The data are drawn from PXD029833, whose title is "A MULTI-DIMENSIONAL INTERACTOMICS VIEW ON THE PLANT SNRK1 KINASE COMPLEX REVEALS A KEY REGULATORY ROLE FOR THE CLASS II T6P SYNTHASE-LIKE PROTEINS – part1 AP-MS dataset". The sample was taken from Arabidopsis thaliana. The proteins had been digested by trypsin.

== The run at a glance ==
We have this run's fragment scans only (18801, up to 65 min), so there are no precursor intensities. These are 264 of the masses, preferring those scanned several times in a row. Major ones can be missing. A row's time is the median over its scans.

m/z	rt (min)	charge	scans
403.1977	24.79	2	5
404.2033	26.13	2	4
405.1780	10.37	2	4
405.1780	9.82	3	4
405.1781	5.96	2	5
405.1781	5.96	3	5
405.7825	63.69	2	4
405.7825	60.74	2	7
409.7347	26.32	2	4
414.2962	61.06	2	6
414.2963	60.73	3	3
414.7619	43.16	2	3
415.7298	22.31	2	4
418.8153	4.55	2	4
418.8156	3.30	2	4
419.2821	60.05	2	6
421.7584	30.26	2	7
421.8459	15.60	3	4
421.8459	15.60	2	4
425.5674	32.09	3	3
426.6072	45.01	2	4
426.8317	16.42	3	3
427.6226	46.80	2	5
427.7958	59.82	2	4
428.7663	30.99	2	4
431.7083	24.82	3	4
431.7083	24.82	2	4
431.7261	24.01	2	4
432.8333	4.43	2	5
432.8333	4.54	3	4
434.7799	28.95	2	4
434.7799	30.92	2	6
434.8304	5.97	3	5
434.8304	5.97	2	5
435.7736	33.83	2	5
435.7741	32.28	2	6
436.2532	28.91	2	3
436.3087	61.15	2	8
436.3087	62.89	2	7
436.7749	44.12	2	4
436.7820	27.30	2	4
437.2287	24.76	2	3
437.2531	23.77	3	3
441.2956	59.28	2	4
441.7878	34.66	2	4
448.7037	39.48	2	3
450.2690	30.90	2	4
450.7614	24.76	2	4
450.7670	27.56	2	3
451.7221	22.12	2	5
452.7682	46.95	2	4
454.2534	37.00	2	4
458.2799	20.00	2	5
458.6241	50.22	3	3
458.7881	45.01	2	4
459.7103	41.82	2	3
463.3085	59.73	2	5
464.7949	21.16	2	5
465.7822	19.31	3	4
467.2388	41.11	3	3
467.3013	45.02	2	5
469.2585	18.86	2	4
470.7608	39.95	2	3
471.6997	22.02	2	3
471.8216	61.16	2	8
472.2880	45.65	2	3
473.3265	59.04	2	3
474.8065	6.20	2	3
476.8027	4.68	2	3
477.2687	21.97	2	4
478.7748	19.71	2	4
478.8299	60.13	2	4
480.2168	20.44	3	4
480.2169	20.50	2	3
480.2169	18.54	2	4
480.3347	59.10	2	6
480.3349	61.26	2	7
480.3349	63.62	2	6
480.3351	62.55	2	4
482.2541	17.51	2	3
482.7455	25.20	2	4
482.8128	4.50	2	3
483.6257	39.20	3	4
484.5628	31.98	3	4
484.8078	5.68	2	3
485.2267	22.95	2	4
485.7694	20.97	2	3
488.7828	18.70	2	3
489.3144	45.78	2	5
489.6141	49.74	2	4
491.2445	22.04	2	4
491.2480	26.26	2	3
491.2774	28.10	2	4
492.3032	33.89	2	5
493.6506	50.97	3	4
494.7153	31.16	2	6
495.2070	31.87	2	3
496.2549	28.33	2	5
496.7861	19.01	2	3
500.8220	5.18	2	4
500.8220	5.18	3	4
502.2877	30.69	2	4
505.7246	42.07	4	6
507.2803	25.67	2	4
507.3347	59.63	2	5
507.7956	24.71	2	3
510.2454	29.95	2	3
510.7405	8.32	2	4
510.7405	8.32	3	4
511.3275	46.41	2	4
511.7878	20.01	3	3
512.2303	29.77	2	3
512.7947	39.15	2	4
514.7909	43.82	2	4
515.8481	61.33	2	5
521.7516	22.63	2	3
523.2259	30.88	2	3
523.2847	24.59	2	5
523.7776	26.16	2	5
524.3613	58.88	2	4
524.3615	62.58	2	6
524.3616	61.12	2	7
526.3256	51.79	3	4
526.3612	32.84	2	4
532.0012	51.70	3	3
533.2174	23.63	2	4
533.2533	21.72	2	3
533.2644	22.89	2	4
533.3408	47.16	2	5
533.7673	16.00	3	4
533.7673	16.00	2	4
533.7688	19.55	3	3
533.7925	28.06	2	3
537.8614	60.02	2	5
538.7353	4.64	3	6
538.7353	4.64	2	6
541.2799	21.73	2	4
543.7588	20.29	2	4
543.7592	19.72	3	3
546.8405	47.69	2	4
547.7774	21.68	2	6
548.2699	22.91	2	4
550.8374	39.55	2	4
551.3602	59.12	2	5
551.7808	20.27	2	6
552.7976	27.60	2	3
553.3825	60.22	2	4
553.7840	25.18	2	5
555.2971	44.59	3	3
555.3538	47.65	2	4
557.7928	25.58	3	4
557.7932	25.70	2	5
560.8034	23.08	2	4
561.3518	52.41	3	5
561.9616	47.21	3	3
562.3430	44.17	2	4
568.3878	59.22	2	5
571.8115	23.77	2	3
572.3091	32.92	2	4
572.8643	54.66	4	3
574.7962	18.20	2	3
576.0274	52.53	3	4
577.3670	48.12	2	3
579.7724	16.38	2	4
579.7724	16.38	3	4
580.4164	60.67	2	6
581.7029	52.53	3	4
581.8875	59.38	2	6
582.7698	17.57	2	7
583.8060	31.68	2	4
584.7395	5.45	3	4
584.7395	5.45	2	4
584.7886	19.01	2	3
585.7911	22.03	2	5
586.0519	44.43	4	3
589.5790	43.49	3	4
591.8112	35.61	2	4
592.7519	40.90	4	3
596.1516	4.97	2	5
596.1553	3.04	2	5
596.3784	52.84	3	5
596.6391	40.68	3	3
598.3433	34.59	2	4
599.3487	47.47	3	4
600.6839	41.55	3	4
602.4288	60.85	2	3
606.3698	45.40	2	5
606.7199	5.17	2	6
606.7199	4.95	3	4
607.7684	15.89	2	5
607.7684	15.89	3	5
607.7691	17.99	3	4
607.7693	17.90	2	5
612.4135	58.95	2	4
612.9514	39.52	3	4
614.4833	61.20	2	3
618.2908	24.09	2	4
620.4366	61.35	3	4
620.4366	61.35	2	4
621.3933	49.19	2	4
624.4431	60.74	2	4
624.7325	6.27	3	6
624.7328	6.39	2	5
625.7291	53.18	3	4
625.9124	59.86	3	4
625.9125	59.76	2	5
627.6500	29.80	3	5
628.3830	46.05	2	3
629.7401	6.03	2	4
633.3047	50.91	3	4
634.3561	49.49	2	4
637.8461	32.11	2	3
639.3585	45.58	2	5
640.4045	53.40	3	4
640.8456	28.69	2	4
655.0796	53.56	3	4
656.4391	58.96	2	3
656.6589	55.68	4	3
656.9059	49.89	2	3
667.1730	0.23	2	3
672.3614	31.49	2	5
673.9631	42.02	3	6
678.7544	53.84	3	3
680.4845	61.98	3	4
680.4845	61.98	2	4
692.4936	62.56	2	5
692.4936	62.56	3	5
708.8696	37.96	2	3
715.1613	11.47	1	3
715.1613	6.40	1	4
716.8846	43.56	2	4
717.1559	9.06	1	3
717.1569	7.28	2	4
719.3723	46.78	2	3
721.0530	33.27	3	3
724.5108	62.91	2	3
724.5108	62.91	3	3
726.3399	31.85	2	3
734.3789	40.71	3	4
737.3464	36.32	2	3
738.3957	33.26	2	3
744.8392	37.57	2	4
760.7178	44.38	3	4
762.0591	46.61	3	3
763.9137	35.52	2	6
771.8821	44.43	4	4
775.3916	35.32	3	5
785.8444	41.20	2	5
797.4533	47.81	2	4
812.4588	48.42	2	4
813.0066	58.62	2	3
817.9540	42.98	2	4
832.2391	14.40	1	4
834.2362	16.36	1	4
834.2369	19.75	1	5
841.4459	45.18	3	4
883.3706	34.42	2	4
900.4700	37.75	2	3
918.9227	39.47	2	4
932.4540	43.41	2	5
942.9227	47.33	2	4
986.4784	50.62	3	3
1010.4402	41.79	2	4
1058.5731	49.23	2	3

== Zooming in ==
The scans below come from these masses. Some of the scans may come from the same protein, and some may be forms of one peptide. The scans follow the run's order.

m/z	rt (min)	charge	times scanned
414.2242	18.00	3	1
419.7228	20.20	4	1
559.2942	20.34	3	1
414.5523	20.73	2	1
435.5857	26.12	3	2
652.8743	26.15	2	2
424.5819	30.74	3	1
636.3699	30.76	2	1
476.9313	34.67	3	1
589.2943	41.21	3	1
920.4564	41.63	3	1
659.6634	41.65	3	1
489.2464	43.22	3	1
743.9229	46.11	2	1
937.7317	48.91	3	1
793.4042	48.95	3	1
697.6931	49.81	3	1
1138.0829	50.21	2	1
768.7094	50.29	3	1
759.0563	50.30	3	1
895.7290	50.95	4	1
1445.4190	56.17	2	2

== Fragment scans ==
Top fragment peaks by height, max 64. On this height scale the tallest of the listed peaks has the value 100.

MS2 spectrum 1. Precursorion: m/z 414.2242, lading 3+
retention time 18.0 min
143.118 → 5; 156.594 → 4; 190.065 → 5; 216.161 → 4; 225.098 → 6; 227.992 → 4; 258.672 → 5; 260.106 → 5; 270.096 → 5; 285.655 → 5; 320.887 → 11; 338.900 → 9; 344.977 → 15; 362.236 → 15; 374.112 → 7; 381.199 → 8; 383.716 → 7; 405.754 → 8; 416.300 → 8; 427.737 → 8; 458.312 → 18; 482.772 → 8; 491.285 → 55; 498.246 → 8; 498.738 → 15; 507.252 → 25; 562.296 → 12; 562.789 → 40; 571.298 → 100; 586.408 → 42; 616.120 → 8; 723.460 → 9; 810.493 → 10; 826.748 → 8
Peak annotations: 225.098 -> SH internal | 260.106 -> b2 | 362.236 -> y6++ | 405.754 -> y7++ | 416.300 -> y3 | 482.772 -> y9-NH3++ | 491.285 -> y9++ | 562.296 -> y10-H2O++ | 562.789 -> y10-NH3++ | 571.298 -> y10++ | 586.408 -> y5 | 723.460 -> y6 | 810.493 -> y7
Best hit: VC(+57.02)GNSHGLIRK
Reliability: 99%
From: Small ribosomal subunit protein uS14z/uS14y/uS14x (RPS29A, Q680P8)

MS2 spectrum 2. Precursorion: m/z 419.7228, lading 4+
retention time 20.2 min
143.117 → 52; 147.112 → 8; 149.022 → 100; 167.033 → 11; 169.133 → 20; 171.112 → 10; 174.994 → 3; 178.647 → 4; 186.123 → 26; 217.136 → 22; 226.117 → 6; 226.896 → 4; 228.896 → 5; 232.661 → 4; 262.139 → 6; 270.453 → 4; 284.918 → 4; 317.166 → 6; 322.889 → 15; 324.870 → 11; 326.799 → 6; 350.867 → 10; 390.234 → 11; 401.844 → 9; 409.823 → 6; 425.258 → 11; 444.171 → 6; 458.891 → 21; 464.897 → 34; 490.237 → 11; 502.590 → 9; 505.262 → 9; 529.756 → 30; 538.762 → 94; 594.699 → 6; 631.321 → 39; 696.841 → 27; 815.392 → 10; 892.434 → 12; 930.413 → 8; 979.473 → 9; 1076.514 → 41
Peak annotations: 143.117 -> a2 | 147.112 -> y1 | 171.112 -> b2 | 186.123 -> GK internal | 262.139 -> y2 | 390.234 -> y3 | 444.171 -> PSGSD internal | 464.897 -> y13+++ | 490.237 -> y9++ | 502.590 -> y14+++ | 505.262 -> y4 | 529.756 -> y10-H2O++ | 538.762 -> y10++ | 631.321 -> y12++ | 696.841 -> y13++ | 892.434 -> y8 | 979.473 -> y9 | 1076.514 -> y10
Best hit: GLIMGKPSGSDKDKDK
Reliability: 99%
From: Probable histone H2A variant 3 (At1g52740, Q9C944)

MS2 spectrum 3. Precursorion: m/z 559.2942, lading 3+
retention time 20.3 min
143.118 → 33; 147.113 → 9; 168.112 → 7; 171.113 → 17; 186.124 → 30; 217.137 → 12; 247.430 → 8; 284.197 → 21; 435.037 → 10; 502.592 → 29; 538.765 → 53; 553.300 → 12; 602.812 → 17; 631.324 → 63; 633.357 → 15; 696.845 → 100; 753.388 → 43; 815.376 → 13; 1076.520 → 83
Same neutral mass as scan 2, in a different charge state and at about the same time. Recurring here: that scan's b2, y1, y10, y10++, y12++, y13++ and y14+++.
Peak annotations: 143.118 -> a2 | 147.113 -> y1 | 171.113 -> b2 | 186.124 -> GK internal | 284.197 -> b3 | 502.592 -> y14+++ | 538.765 -> y10++ | 602.812 -> y11++ | 631.324 -> y12++ | 633.357 -> y5 | 696.845 -> y13++ | 753.388 -> y14++ | 1076.520 -> y10
Best hit: GLIMGKPSGSDKDKDK
Reliability: 90%
From: Probable histone H2A variant 3 (At1g52740, Q9C944)

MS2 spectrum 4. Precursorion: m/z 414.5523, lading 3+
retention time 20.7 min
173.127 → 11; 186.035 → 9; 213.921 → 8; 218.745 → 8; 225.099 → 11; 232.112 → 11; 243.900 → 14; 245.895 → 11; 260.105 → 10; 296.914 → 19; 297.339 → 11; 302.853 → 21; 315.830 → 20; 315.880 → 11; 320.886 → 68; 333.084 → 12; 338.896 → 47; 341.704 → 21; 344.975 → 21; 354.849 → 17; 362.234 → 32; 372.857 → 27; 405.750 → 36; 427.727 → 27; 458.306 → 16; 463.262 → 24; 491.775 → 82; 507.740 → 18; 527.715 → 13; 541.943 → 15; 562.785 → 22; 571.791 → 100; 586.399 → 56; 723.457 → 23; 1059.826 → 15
Relative to scan 1, this peptide measures about 0.98 Da heavier. The peaks in common include scan 1's b2, y5, y6, y6++ and y7++. Shifted by that mass, divided by the ion's charge: that scan's y9++ to 491.775, y10++ to 571.791.
Peak annotations: 225.099 -> SH internal | 232.112 -> a2 | 260.105 -> b2 | 333.084 -> C(+57.02)GN(+0.98) internal | 362.234 -> y6++ | 405.750 -> y7++ | 463.262 -> y8++ | 491.775 -> y9++ | 562.785 -> y10-H2O++ | 571.791 -> y10++ | 586.399 -> y5 | 723.457 -> y6
Best hit: VC(+57.02)GN(+0.98)SHGLIRK
Reliability: 99%
From: Small ribosomal subunit protein uS14z/uS14y/uS14x (RPS29A, Q680P8)

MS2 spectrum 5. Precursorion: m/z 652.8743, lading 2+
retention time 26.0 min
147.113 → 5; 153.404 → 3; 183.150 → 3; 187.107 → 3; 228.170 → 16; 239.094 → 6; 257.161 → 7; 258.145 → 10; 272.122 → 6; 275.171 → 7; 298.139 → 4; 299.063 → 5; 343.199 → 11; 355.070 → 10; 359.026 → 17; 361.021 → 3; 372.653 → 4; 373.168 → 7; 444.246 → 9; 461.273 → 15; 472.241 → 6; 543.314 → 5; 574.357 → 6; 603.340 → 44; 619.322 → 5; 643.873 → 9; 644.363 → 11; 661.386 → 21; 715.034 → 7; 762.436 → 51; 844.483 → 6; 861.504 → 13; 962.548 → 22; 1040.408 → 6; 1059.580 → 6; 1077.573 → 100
Peak annotations: 147.113 -> y1 | 187.107 -> SV internal | 228.170 -> b2 | 257.161 -> y2-H2O | 258.145 -> y2-NH3 | 275.171 -> y2 | 343.199 -> b3 | 444.246 -> b4 | 461.273 -> y4 | 543.314 -> b5 | 574.357 -> y5 | 603.340 -> y11++ | 643.873 -> parent-H2O++ | 644.363 -> b6 | 661.386 -> y6 | 762.436 -> y7 | 844.483 -> b8 | 861.504 -> y8 | 962.548 -> y9 | 1059.580 -> y10-H2O | 1077.573 -> y10
Best hit: VKDTVTSLSVQK
Reliability: 99%
From: hypothetical protein (At2g01640, A0A178VZL7)

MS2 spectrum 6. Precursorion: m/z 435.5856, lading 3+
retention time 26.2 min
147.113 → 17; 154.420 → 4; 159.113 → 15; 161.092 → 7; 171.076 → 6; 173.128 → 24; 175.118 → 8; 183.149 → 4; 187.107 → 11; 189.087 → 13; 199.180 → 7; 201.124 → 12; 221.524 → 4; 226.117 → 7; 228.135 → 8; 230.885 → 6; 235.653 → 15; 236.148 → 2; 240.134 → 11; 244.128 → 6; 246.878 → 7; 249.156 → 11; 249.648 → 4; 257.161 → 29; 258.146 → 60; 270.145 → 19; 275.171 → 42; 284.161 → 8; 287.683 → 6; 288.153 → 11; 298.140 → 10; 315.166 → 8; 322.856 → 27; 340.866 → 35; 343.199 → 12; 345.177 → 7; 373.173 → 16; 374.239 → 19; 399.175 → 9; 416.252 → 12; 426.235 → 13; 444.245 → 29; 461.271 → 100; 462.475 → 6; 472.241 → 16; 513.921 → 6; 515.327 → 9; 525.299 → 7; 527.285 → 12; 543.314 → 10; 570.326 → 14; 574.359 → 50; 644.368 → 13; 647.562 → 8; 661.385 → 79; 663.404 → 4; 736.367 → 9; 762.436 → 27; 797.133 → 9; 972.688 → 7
Same neutral mass as scan 5, in a different charge state and at about the same time. The peaks in common include scan 5's b5, b6, y1, y2, y4, y5, y6 and y7.
Peak annotations: 147.113 -> y1 | 159.113 -> SV-CO internal | 161.092 -> TS-CO internal | 171.076 -> TS-H2O internal | 173.128 -> TV-CO internal | 187.107 -> SV internal | 189.087 -> TS internal | 201.124 -> TV internal | 228.135 -> VQ internal | 244.128 -> KD internal | 257.161 -> y2-H2O | 258.146 -> y2-NH3 | 270.145 -> VTS-H2O internal | 275.171 -> y2 | 287.683 -> y5++ | 288.153 -> VTS internal | 315.166 -> SVQ internal | 343.199 -> b3 | 345.177 -> KDT internal | 374.239 -> y3 | 416.252 -> a4 | 426.235 -> b4-H2O | 444.245 -> b4 | 461.271 -> y4 | 525.299 -> b5-H2O | 543.314 -> b5 | 574.359 -> y5 | 644.368 -> b6 | 661.385 -> y6 | 762.436 -> y7
Best hit: VKDTVTSLSVQK
Reliability: 99%
From: hypothetical protein (At2g01640, A0A178VZL7)

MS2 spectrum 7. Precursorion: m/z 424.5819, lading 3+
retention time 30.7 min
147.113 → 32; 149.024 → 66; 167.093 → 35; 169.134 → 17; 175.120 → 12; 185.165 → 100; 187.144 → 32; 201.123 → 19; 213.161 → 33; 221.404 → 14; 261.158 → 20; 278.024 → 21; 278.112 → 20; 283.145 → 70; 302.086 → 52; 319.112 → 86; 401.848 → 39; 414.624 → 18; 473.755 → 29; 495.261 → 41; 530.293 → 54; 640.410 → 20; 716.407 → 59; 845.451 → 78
Peak annotations: 147.113 -> y1 | 185.165 -> a2 | 213.161 -> b2 | 261.158 -> y2 | 473.755 -> y8++ | 530.293 -> y9++ | 716.407 -> y6 | 845.451 -> y7
Best hit: LVLTEGERLNK
Reliability: 99%
From: hypothetical protein (At2g01640, A0A178VZL7)

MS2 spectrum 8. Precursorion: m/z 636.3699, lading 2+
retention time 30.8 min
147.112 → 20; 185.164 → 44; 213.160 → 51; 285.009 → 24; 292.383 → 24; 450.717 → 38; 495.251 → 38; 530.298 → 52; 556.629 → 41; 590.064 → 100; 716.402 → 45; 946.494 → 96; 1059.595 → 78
The same neutral mass as scan 7, in a different charge state and at about the same time. The peaks in common include scan 7's b2, y1, y6 and y9++.
Peak annotations: 147.112 -> y1 | 185.164 -> a2 | 213.160 -> b2 | 530.298 -> y9++ | 716.402 -> y6 | 946.494 -> y8 | 1059.595 -> y9
Best hit: LVLTEGERLNK
Reliability: 90%
From: hypothetical protein (At2g01640, A0A178VZL7)

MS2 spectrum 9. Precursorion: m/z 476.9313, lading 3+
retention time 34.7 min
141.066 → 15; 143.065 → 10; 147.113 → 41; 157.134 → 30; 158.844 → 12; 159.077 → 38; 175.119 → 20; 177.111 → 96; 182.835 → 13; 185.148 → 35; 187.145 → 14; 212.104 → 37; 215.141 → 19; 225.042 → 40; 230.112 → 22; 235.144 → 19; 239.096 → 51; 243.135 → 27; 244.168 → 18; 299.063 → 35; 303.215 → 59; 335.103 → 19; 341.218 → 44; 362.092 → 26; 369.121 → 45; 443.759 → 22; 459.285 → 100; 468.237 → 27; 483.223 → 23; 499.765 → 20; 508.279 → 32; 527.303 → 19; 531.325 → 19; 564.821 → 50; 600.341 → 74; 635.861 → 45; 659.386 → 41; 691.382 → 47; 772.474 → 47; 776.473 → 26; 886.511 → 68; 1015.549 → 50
Peak annotations: 141.066 -> b2-H2O | 147.113 -> y1 | 159.077 -> b2 | 212.104 -> b3-H2O | 215.141 -> LE-CO internal | 230.112 -> b3 | 243.135 -> LE internal | 303.215 -> y2 | 443.759 -> y7++ | 499.765 -> y8-NH3++ | 508.279 -> y8++ | 531.325 -> y4 | 564.821 -> y9++ | 600.341 -> y10++ | 635.861 -> y11++ | 659.386 -> y5 | 772.474 -> y6 | 886.511 -> y7 | 1015.549 -> y8
Best hit: ASAALENLQLDRK
Reliability: 99%
From: Protein TONNEAU 1a (TON1A, Q9FQ25)

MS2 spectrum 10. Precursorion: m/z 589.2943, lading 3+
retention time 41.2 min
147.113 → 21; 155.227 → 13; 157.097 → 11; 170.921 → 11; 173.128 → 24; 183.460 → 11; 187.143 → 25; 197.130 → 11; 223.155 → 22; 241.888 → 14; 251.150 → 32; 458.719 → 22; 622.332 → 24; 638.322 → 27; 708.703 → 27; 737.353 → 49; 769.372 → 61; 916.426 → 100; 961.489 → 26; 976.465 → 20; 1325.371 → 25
Peak annotations: 147.113 -> y1 | 223.155 -> a2 | 251.150 -> b2 | 458.719 -> y7++ | 622.332 -> b6 | 638.322 -> y5 | 737.353 -> b7 | 769.372 -> y6 | 916.426 -> y7
Best hit: HLGLNSDIFMYRGDK
Reliability: 99%
From: FCS-Like Zinc finger 3 (FLZ3, O80506)

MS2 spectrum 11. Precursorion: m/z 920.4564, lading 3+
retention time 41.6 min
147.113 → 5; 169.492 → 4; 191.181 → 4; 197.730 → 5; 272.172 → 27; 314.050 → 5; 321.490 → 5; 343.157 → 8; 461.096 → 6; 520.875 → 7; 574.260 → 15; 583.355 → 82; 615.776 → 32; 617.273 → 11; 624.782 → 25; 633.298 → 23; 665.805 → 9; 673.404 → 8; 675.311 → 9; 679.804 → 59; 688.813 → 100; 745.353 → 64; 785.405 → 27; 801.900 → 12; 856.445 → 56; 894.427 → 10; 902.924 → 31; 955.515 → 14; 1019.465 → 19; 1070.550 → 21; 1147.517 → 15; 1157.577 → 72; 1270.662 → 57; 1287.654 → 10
Peak annotations: 272.172 -> y2 | 343.157 -> b3 | 574.260 -> b10++ | 583.355 -> y5 | 615.776 -> b11-H2O++ | 617.273 -> b5 | 624.782 -> b11++ | 679.804 -> b12-H2O++ | 688.813 -> b12++ | 745.353 -> b13++ | 785.405 -> y7 | 801.900 -> b14++ | 856.445 -> y8 | 894.427 -> b16-NH3++ | 902.924 -> b16++ | 955.515 -> y9 | 1019.465 -> b9 | 1070.550 -> y10 | 1147.517 -> b10 | 1157.577 -> y11 | 1270.662 -> y12
Best hit: NEVHHSVSEQTQILSDVASDPTLPR
Reliability: 99%
From: DNA-directed RNA polymerases II, IV and V subunit 9B (NRPB9B, Q8L5V0)

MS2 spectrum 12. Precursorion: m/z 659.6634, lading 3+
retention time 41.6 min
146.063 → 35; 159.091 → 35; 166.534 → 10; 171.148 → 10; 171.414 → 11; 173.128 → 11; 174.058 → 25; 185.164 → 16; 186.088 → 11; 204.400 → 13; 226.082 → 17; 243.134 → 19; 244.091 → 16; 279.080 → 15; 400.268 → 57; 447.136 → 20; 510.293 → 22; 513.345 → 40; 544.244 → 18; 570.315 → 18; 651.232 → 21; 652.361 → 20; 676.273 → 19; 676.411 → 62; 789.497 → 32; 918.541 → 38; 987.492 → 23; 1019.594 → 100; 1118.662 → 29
Peak annotations: 146.063 -> a1 | 174.058 -> b1 | 186.088 -> GQ internal | 226.082 -> NE-H2O internal | 243.134 -> EL internal | 244.091 -> NE internal | 400.268 -> y3 | 510.293 -> y8++ | 513.345 -> y4 | 652.361 -> y11++ | 676.411 -> y5 | 789.497 -> y6 | 918.541 -> y7 | 1019.594 -> y8 | 1118.662 -> y9
Best hit: (+42.01)-MQNEEGQVTELYIPRK
Reliability: 99%
From: Small ribosomal subunit protein eS21y (RPS21C, Q3E902)

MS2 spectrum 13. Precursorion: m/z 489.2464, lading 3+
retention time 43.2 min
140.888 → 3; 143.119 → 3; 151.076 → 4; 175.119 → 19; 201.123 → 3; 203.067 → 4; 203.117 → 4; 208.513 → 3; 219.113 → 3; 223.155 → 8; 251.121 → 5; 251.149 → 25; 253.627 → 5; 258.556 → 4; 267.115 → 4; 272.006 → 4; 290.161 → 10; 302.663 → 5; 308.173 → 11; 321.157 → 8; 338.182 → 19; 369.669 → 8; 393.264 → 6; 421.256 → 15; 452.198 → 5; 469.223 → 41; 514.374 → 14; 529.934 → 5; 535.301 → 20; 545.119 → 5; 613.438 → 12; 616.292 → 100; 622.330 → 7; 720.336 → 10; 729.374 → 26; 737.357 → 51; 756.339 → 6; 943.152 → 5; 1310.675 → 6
Against scan 10, this peptide measures about 300.14 Da lighter. The peaks in common include that scan's b2, b6 and b7. Moved by the same mass: scan 10's y5 to 338.182 (y2 here), y6 to 469.223 (y3 here), y7 to 616.292 (y4 here).
Peak annotations: 175.119 -> y1 | 203.067 -> SD internal | 223.155 -> a2 | 251.149 -> b2 | 290.161 -> b3-H2O | 302.663 -> b6-H2O++ | 308.173 -> b3 | 321.157 -> y2-NH3 | 338.182 -> y2 | 393.264 -> a4 | 421.256 -> b4 | 452.198 -> y3-NH3 | 469.223 -> y3 | 535.301 -> b5 | 616.292 -> y4 | 622.330 -> b6 | 720.336 -> b7-NH3 | 729.374 -> y5 | 737.357 -> b7
Best hit: HLGLNSDIFMYR
Reliability: 99%
From: FCS-Like Zinc finger 3 (FLZ3, O80506)

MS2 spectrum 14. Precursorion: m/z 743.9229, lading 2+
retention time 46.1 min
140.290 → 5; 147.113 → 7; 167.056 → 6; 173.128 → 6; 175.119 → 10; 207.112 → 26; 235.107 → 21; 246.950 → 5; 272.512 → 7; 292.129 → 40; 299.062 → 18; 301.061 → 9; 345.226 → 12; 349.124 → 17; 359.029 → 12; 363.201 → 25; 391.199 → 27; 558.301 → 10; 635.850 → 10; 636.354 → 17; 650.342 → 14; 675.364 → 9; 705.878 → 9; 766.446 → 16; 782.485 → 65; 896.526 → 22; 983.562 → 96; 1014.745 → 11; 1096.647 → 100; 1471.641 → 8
Peak annotations: 175.119 -> y1 | 207.112 -> a2 | 235.107 -> b2 | 292.129 -> b3 | 345.226 -> y3 | 363.201 -> a4 | 391.199 -> b4 | 782.485 -> y7 | 896.526 -> y8 | 983.562 -> y9 | 1096.647 -> y10
Best hit: SFGVISNPNLLGIR
Reliability: 99%
From: Nucleolar protein 16 (At1g02870, A0A654E7I8)

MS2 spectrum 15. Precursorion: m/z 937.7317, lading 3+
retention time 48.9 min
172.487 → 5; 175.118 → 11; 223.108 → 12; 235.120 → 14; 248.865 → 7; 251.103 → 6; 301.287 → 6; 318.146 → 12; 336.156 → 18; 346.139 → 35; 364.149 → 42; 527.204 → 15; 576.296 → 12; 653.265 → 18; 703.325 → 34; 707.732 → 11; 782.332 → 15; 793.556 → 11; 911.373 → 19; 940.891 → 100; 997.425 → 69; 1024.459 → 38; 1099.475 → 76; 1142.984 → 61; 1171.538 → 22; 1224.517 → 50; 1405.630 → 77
Peak annotations: 175.118 -> y1 | 223.108 -> SY-CO internal | 235.120 -> PH internal | 251.103 -> SY internal | 336.156 -> a3 | 346.139 -> b3-H2O | 364.149 -> b3 | 527.204 -> b4 | 653.265 -> b6-H2O | 703.325 -> y11++ | 782.332 -> y6 | 911.373 -> y7 | 940.891 -> y15++ | 997.425 -> y16++ | 1024.459 -> y8 | 1099.475 -> y18++ | 1142.984 -> y19++ | 1171.538 -> y9 | 1224.517 -> y20++ | 1405.630 -> y11
Best hit: (+42.01)-ASYYSGFLGC(+57.02)EEPHFLESC(+57.02)SLC(+57.02)R
Reliability: 99%
From: FCS-Like Zinc finger 3 (FLZ3, O80506)

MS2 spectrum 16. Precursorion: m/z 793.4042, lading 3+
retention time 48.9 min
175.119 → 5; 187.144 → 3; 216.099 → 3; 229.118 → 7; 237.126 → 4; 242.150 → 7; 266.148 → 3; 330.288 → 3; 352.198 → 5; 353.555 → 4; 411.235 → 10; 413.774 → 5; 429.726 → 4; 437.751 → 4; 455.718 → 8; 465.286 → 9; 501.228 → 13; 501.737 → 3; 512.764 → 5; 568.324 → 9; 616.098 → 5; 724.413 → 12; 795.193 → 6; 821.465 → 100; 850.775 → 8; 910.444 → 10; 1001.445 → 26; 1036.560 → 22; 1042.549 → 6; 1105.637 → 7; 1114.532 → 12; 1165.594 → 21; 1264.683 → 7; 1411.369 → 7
Peak annotations: 175.119 -> y1 | 187.144 -> a2 | 216.099 -> SQ internal | 229.118 -> VE internal | 352.198 -> b3 | 411.235 -> y7++ | 465.286 -> b4 | 501.228 -> b8++ | 568.324 -> y4 | 724.413 -> y6 | 821.465 -> y7 | 1001.445 -> b8 | 1036.560 -> y9 | 1114.532 -> b9 | 1165.594 -> y10 | 1264.683 -> y11
Best hit: TIHIFDNC(+57.02)IVESQPGVVFFR
Reliability: 99%
From: FCS-Like Zinc finger 8 (FLZ8, Q8L471)

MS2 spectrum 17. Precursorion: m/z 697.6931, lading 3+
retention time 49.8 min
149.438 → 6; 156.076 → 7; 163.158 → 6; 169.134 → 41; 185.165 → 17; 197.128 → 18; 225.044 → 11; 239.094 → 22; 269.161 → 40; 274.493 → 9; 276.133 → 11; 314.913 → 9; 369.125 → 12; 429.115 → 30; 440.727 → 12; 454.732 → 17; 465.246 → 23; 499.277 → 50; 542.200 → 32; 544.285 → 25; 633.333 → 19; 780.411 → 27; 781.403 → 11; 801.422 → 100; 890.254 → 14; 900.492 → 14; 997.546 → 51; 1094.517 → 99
Peak annotations: 169.134 -> PV-CO internal | 185.165 -> a2 | 197.128 -> PV internal | 269.161 -> y2 | 276.133 -> FQ internal | 454.732 -> b8++ | 465.246 -> b4 | 499.277 -> y9++ | 544.285 -> y4 | 633.333 -> b6 | 780.411 -> b7 | 801.422 -> y7 | 900.492 -> y8 | 997.546 -> y9 | 1094.517 -> b10
Best hit: VLDHPAFQADPVGSIFQHL
Reliability: 99%
From: hypothetical protein (At2g01640, A0A178VZL7)

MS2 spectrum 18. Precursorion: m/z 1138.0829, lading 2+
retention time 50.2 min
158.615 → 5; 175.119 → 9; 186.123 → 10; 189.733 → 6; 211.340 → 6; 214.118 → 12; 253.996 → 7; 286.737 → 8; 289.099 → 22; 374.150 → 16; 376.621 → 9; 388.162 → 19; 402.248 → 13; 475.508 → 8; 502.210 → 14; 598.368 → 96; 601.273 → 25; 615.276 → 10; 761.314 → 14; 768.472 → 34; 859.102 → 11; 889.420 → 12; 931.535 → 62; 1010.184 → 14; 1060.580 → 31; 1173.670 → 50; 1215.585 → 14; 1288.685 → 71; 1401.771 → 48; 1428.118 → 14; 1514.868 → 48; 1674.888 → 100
Peak annotations: 175.119 -> y1 | 186.123 -> a2 | 214.118 -> b2 | 289.099 -> C(+57.02)Q internal | 374.150 -> b3 | 388.162 -> VC(+57.02)Q internal | 402.248 -> y3 | 502.210 -> b4 | 598.368 -> y5 | 601.273 -> b5 | 761.314 -> b6 | 768.472 -> y7 | 931.535 -> y8 | 1060.580 -> y9 | 1173.670 -> y10 | 1215.585 -> b10 | 1288.685 -> y11 | 1401.771 -> y12 | 1514.868 -> y13 | 1674.888 -> y14
Best hit: NVC(+57.02)QVC(+57.02)LLDLEYGLPVQVR
Reliability: 99%
From: Zinc finger CCCH domain-containing protein 4 (At1g07360, Q9LNV5) (or a close relative)

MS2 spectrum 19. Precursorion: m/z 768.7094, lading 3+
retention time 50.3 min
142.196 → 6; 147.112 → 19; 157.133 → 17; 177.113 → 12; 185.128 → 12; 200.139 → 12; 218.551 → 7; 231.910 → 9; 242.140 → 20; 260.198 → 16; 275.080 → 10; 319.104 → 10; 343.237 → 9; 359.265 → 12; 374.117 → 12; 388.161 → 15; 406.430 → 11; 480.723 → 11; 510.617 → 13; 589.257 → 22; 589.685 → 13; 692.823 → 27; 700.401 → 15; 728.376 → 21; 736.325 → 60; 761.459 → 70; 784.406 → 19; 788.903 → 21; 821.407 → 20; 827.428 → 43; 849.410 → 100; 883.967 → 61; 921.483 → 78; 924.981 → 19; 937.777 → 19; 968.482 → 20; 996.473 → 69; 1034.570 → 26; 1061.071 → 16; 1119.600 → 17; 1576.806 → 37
Peak annotations: 147.112 -> y1 | 260.198 -> y2 | 275.080 -> C(+57.02)N internal | 359.265 -> y3 | 589.257 -> b5 | 736.325 -> b6 | 761.459 -> y7 | 849.410 -> b7 | 921.483 -> y8 | 968.482 -> a8 | 996.473 -> b8 | 1034.570 -> y9
Best hit: SRESEFLFC(+57.02)NLC(+57.02)GTMLVLK
Reliability: 99%
From: hypothetical protein (AT9943_LOCUS12062, A0A7G2EQI7)

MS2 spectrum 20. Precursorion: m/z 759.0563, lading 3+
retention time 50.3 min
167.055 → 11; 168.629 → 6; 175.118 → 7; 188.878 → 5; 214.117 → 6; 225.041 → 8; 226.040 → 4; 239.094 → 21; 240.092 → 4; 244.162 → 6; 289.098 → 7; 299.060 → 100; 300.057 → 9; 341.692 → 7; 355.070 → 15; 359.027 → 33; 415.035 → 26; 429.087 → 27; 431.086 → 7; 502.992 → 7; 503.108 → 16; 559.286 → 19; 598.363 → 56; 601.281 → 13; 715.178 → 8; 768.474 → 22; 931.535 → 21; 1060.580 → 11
The same neutral mass as scan 18, at another charge and at about the same time. Shared peaks include that scan's b2, b5, y1, y5, y7, y8 and y9.
Peak annotations: 175.118 -> y1 | 214.117 -> b2 | 598.363 -> y5 | 601.281 -> b5 | 768.474 -> y7 | 931.535 -> y8 | 1060.580 -> y9
Best hit: NVC(+57.02)QVC(+57.02)LLDLEYGLPVQVR
Reliability: 90%
From: Zinc finger CCCH domain-containing protein 4 (At1g07360, Q9LNV5) (or a close relative)

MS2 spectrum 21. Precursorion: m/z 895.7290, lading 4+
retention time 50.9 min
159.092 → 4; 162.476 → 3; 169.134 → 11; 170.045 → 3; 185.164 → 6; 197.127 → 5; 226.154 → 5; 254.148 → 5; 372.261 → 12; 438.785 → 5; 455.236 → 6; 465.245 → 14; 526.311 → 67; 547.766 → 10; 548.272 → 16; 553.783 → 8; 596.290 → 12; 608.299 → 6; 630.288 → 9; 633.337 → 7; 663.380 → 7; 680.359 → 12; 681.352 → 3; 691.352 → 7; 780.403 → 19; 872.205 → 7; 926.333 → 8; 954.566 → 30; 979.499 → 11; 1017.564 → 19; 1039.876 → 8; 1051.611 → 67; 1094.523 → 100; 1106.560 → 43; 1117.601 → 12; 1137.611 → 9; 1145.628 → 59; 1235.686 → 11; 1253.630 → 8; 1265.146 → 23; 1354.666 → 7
Relative to scan 17, this peptide measures about 1488.83 Da heavier. The peaks in common include that scan's b4, b6, b7 and b10.
Peak annotations: 169.134 -> PV-CO internal | 185.164 -> a2 | 197.127 -> PV internal | 226.154 -> KP internal | 254.148 -> PVG internal | 372.261 -> y3 | 465.245 -> b4 | 526.311 -> y9++ | 547.766 -> b10++ | 596.290 -> b11++ | 630.288 -> PAFQAD internal | 633.337 -> b6 | 680.359 -> PPVEEK internal | 780.403 -> b7 | 954.566 -> y8 | 979.499 -> b9 | 1051.611 -> y9 | 1094.523 -> b10 | 1145.628 -> y20++ | 1265.146 -> b23++
Best hit: VLDHPAFQADPVGSIFQHLLSQQPPVEEKPKK
Reliability: 90%
From: hypothetical protein (At2g01640, A0A178VZL7)

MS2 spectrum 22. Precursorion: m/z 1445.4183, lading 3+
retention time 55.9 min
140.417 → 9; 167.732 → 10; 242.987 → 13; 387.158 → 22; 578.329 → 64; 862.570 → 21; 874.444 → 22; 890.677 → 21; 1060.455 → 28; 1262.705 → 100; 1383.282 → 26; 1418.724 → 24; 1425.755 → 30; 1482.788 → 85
Peak annotations: 1425.755 -> b12 | 1482.788 -> b13
Best hit: NLIEVAQFLPNWGIGYHMAKAHWNGISYEITKINLYK isolated at M+2
Reliability: 30%
Other candidates: NLIEVAQFLPNWGIGYHMAKAHWN(+0.98)GISYEITKINLYK isolated at M+1 (confidence 20%); something unlisted (confidence 50%)
A deamidated peptide is hard to tell from a heavier isotope of the unmodified one.
From: hypothetical protein (AT9943_LOCUS22561, A0A7G2FI73), if the peptide is right

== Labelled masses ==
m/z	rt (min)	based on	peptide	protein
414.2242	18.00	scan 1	VC(+57.02)GNSHGLIRK	RPS29A
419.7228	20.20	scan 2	GLIMGKPSGSDKDKDK	At1g52740
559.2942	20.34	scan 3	GLIMGKPSGSDKDKDK	At1g52740
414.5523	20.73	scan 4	VC(+57.02)GN(+0.98)SHGLIRK	RPS29A
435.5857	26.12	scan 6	VKDTVTSLSVQK	hypothetical protein (A0A178VZL7)
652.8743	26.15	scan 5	VKDTVTSLSVQK	hypothetical protein (A0A178VZL7)
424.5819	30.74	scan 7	LVLTEGERLNK	hypothetical protein (A0A178VZL7)
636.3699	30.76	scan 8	LVLTEGERLNK	hypothetical protein (A0A178VZL7)
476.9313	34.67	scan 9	ASAALENLQLDRK	TON1A
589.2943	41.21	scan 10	HLGLNSDIFMYRGDK	FLZ3
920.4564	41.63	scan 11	NEVHHSVSEQTQILSDVASDPTLPR	NRPB9B
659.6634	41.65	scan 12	(+42.01)-MQNEEGQVTELYIPRK	RPS21C
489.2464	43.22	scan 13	HLGLNSDIFMYR	FLZ3
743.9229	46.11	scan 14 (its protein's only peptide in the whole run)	SFGVISNPNLLGIR	Nucleolar protein 16 (A0A654E7I8) (rests on one peptide)
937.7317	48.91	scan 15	(+42.01)-ASYYSGFLGC(+57.02)EEPHFLESC(+57.02)SLC(+57.02)R	FLZ3
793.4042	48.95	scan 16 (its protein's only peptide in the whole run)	TIHIFDNC(+57.02)IVESQPGVVFFR	FLZ8 (rests on one peptide)
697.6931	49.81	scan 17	VLDHPAFQADPVGSIFQHL	hypothetical protein (A0A178VZL7)
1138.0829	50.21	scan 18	NVC(+57.02)QVC(+57.02)LLDLEYGLPVQVR	At1g07360 (or a close relative)
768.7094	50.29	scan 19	SRESEFLFC(+57.02)NLC(+57.02)GTMLVLK	hypothetical protein (A0A7G2EQI7)
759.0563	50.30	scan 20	NVC(+57.02)QVC(+57.02)LLDLEYGLPVQVR	At1g07360 (or a close relative)
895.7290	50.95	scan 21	VLDHPAFQADPVGSIFQHLLSQQPPVEEKPKK	hypothetical protein (A0A178VZL7)
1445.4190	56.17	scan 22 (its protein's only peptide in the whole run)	NLIEVAQFLPNWGIGYHMAKAHWNGISYEITKINLYK isolated at M+2 (only a guess)	hypothetical protein (A0A7G2FI73), if the peptide is right (rests on one peptide)

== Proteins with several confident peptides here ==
- Scans 5, 6, 7, 8, 17 and 21: 4 peptides of hypothetical protein (At2g01640, A0A178VZL7). These scans cover residues 28-39 and 92-134 of its 156 residues.
- Scans 10, 13 and 15: 3 peptides of FCS-Like Zinc finger 3 (FLZ3, O80506). These scans cover residues 2-24 and 26-40 of its 93 residues.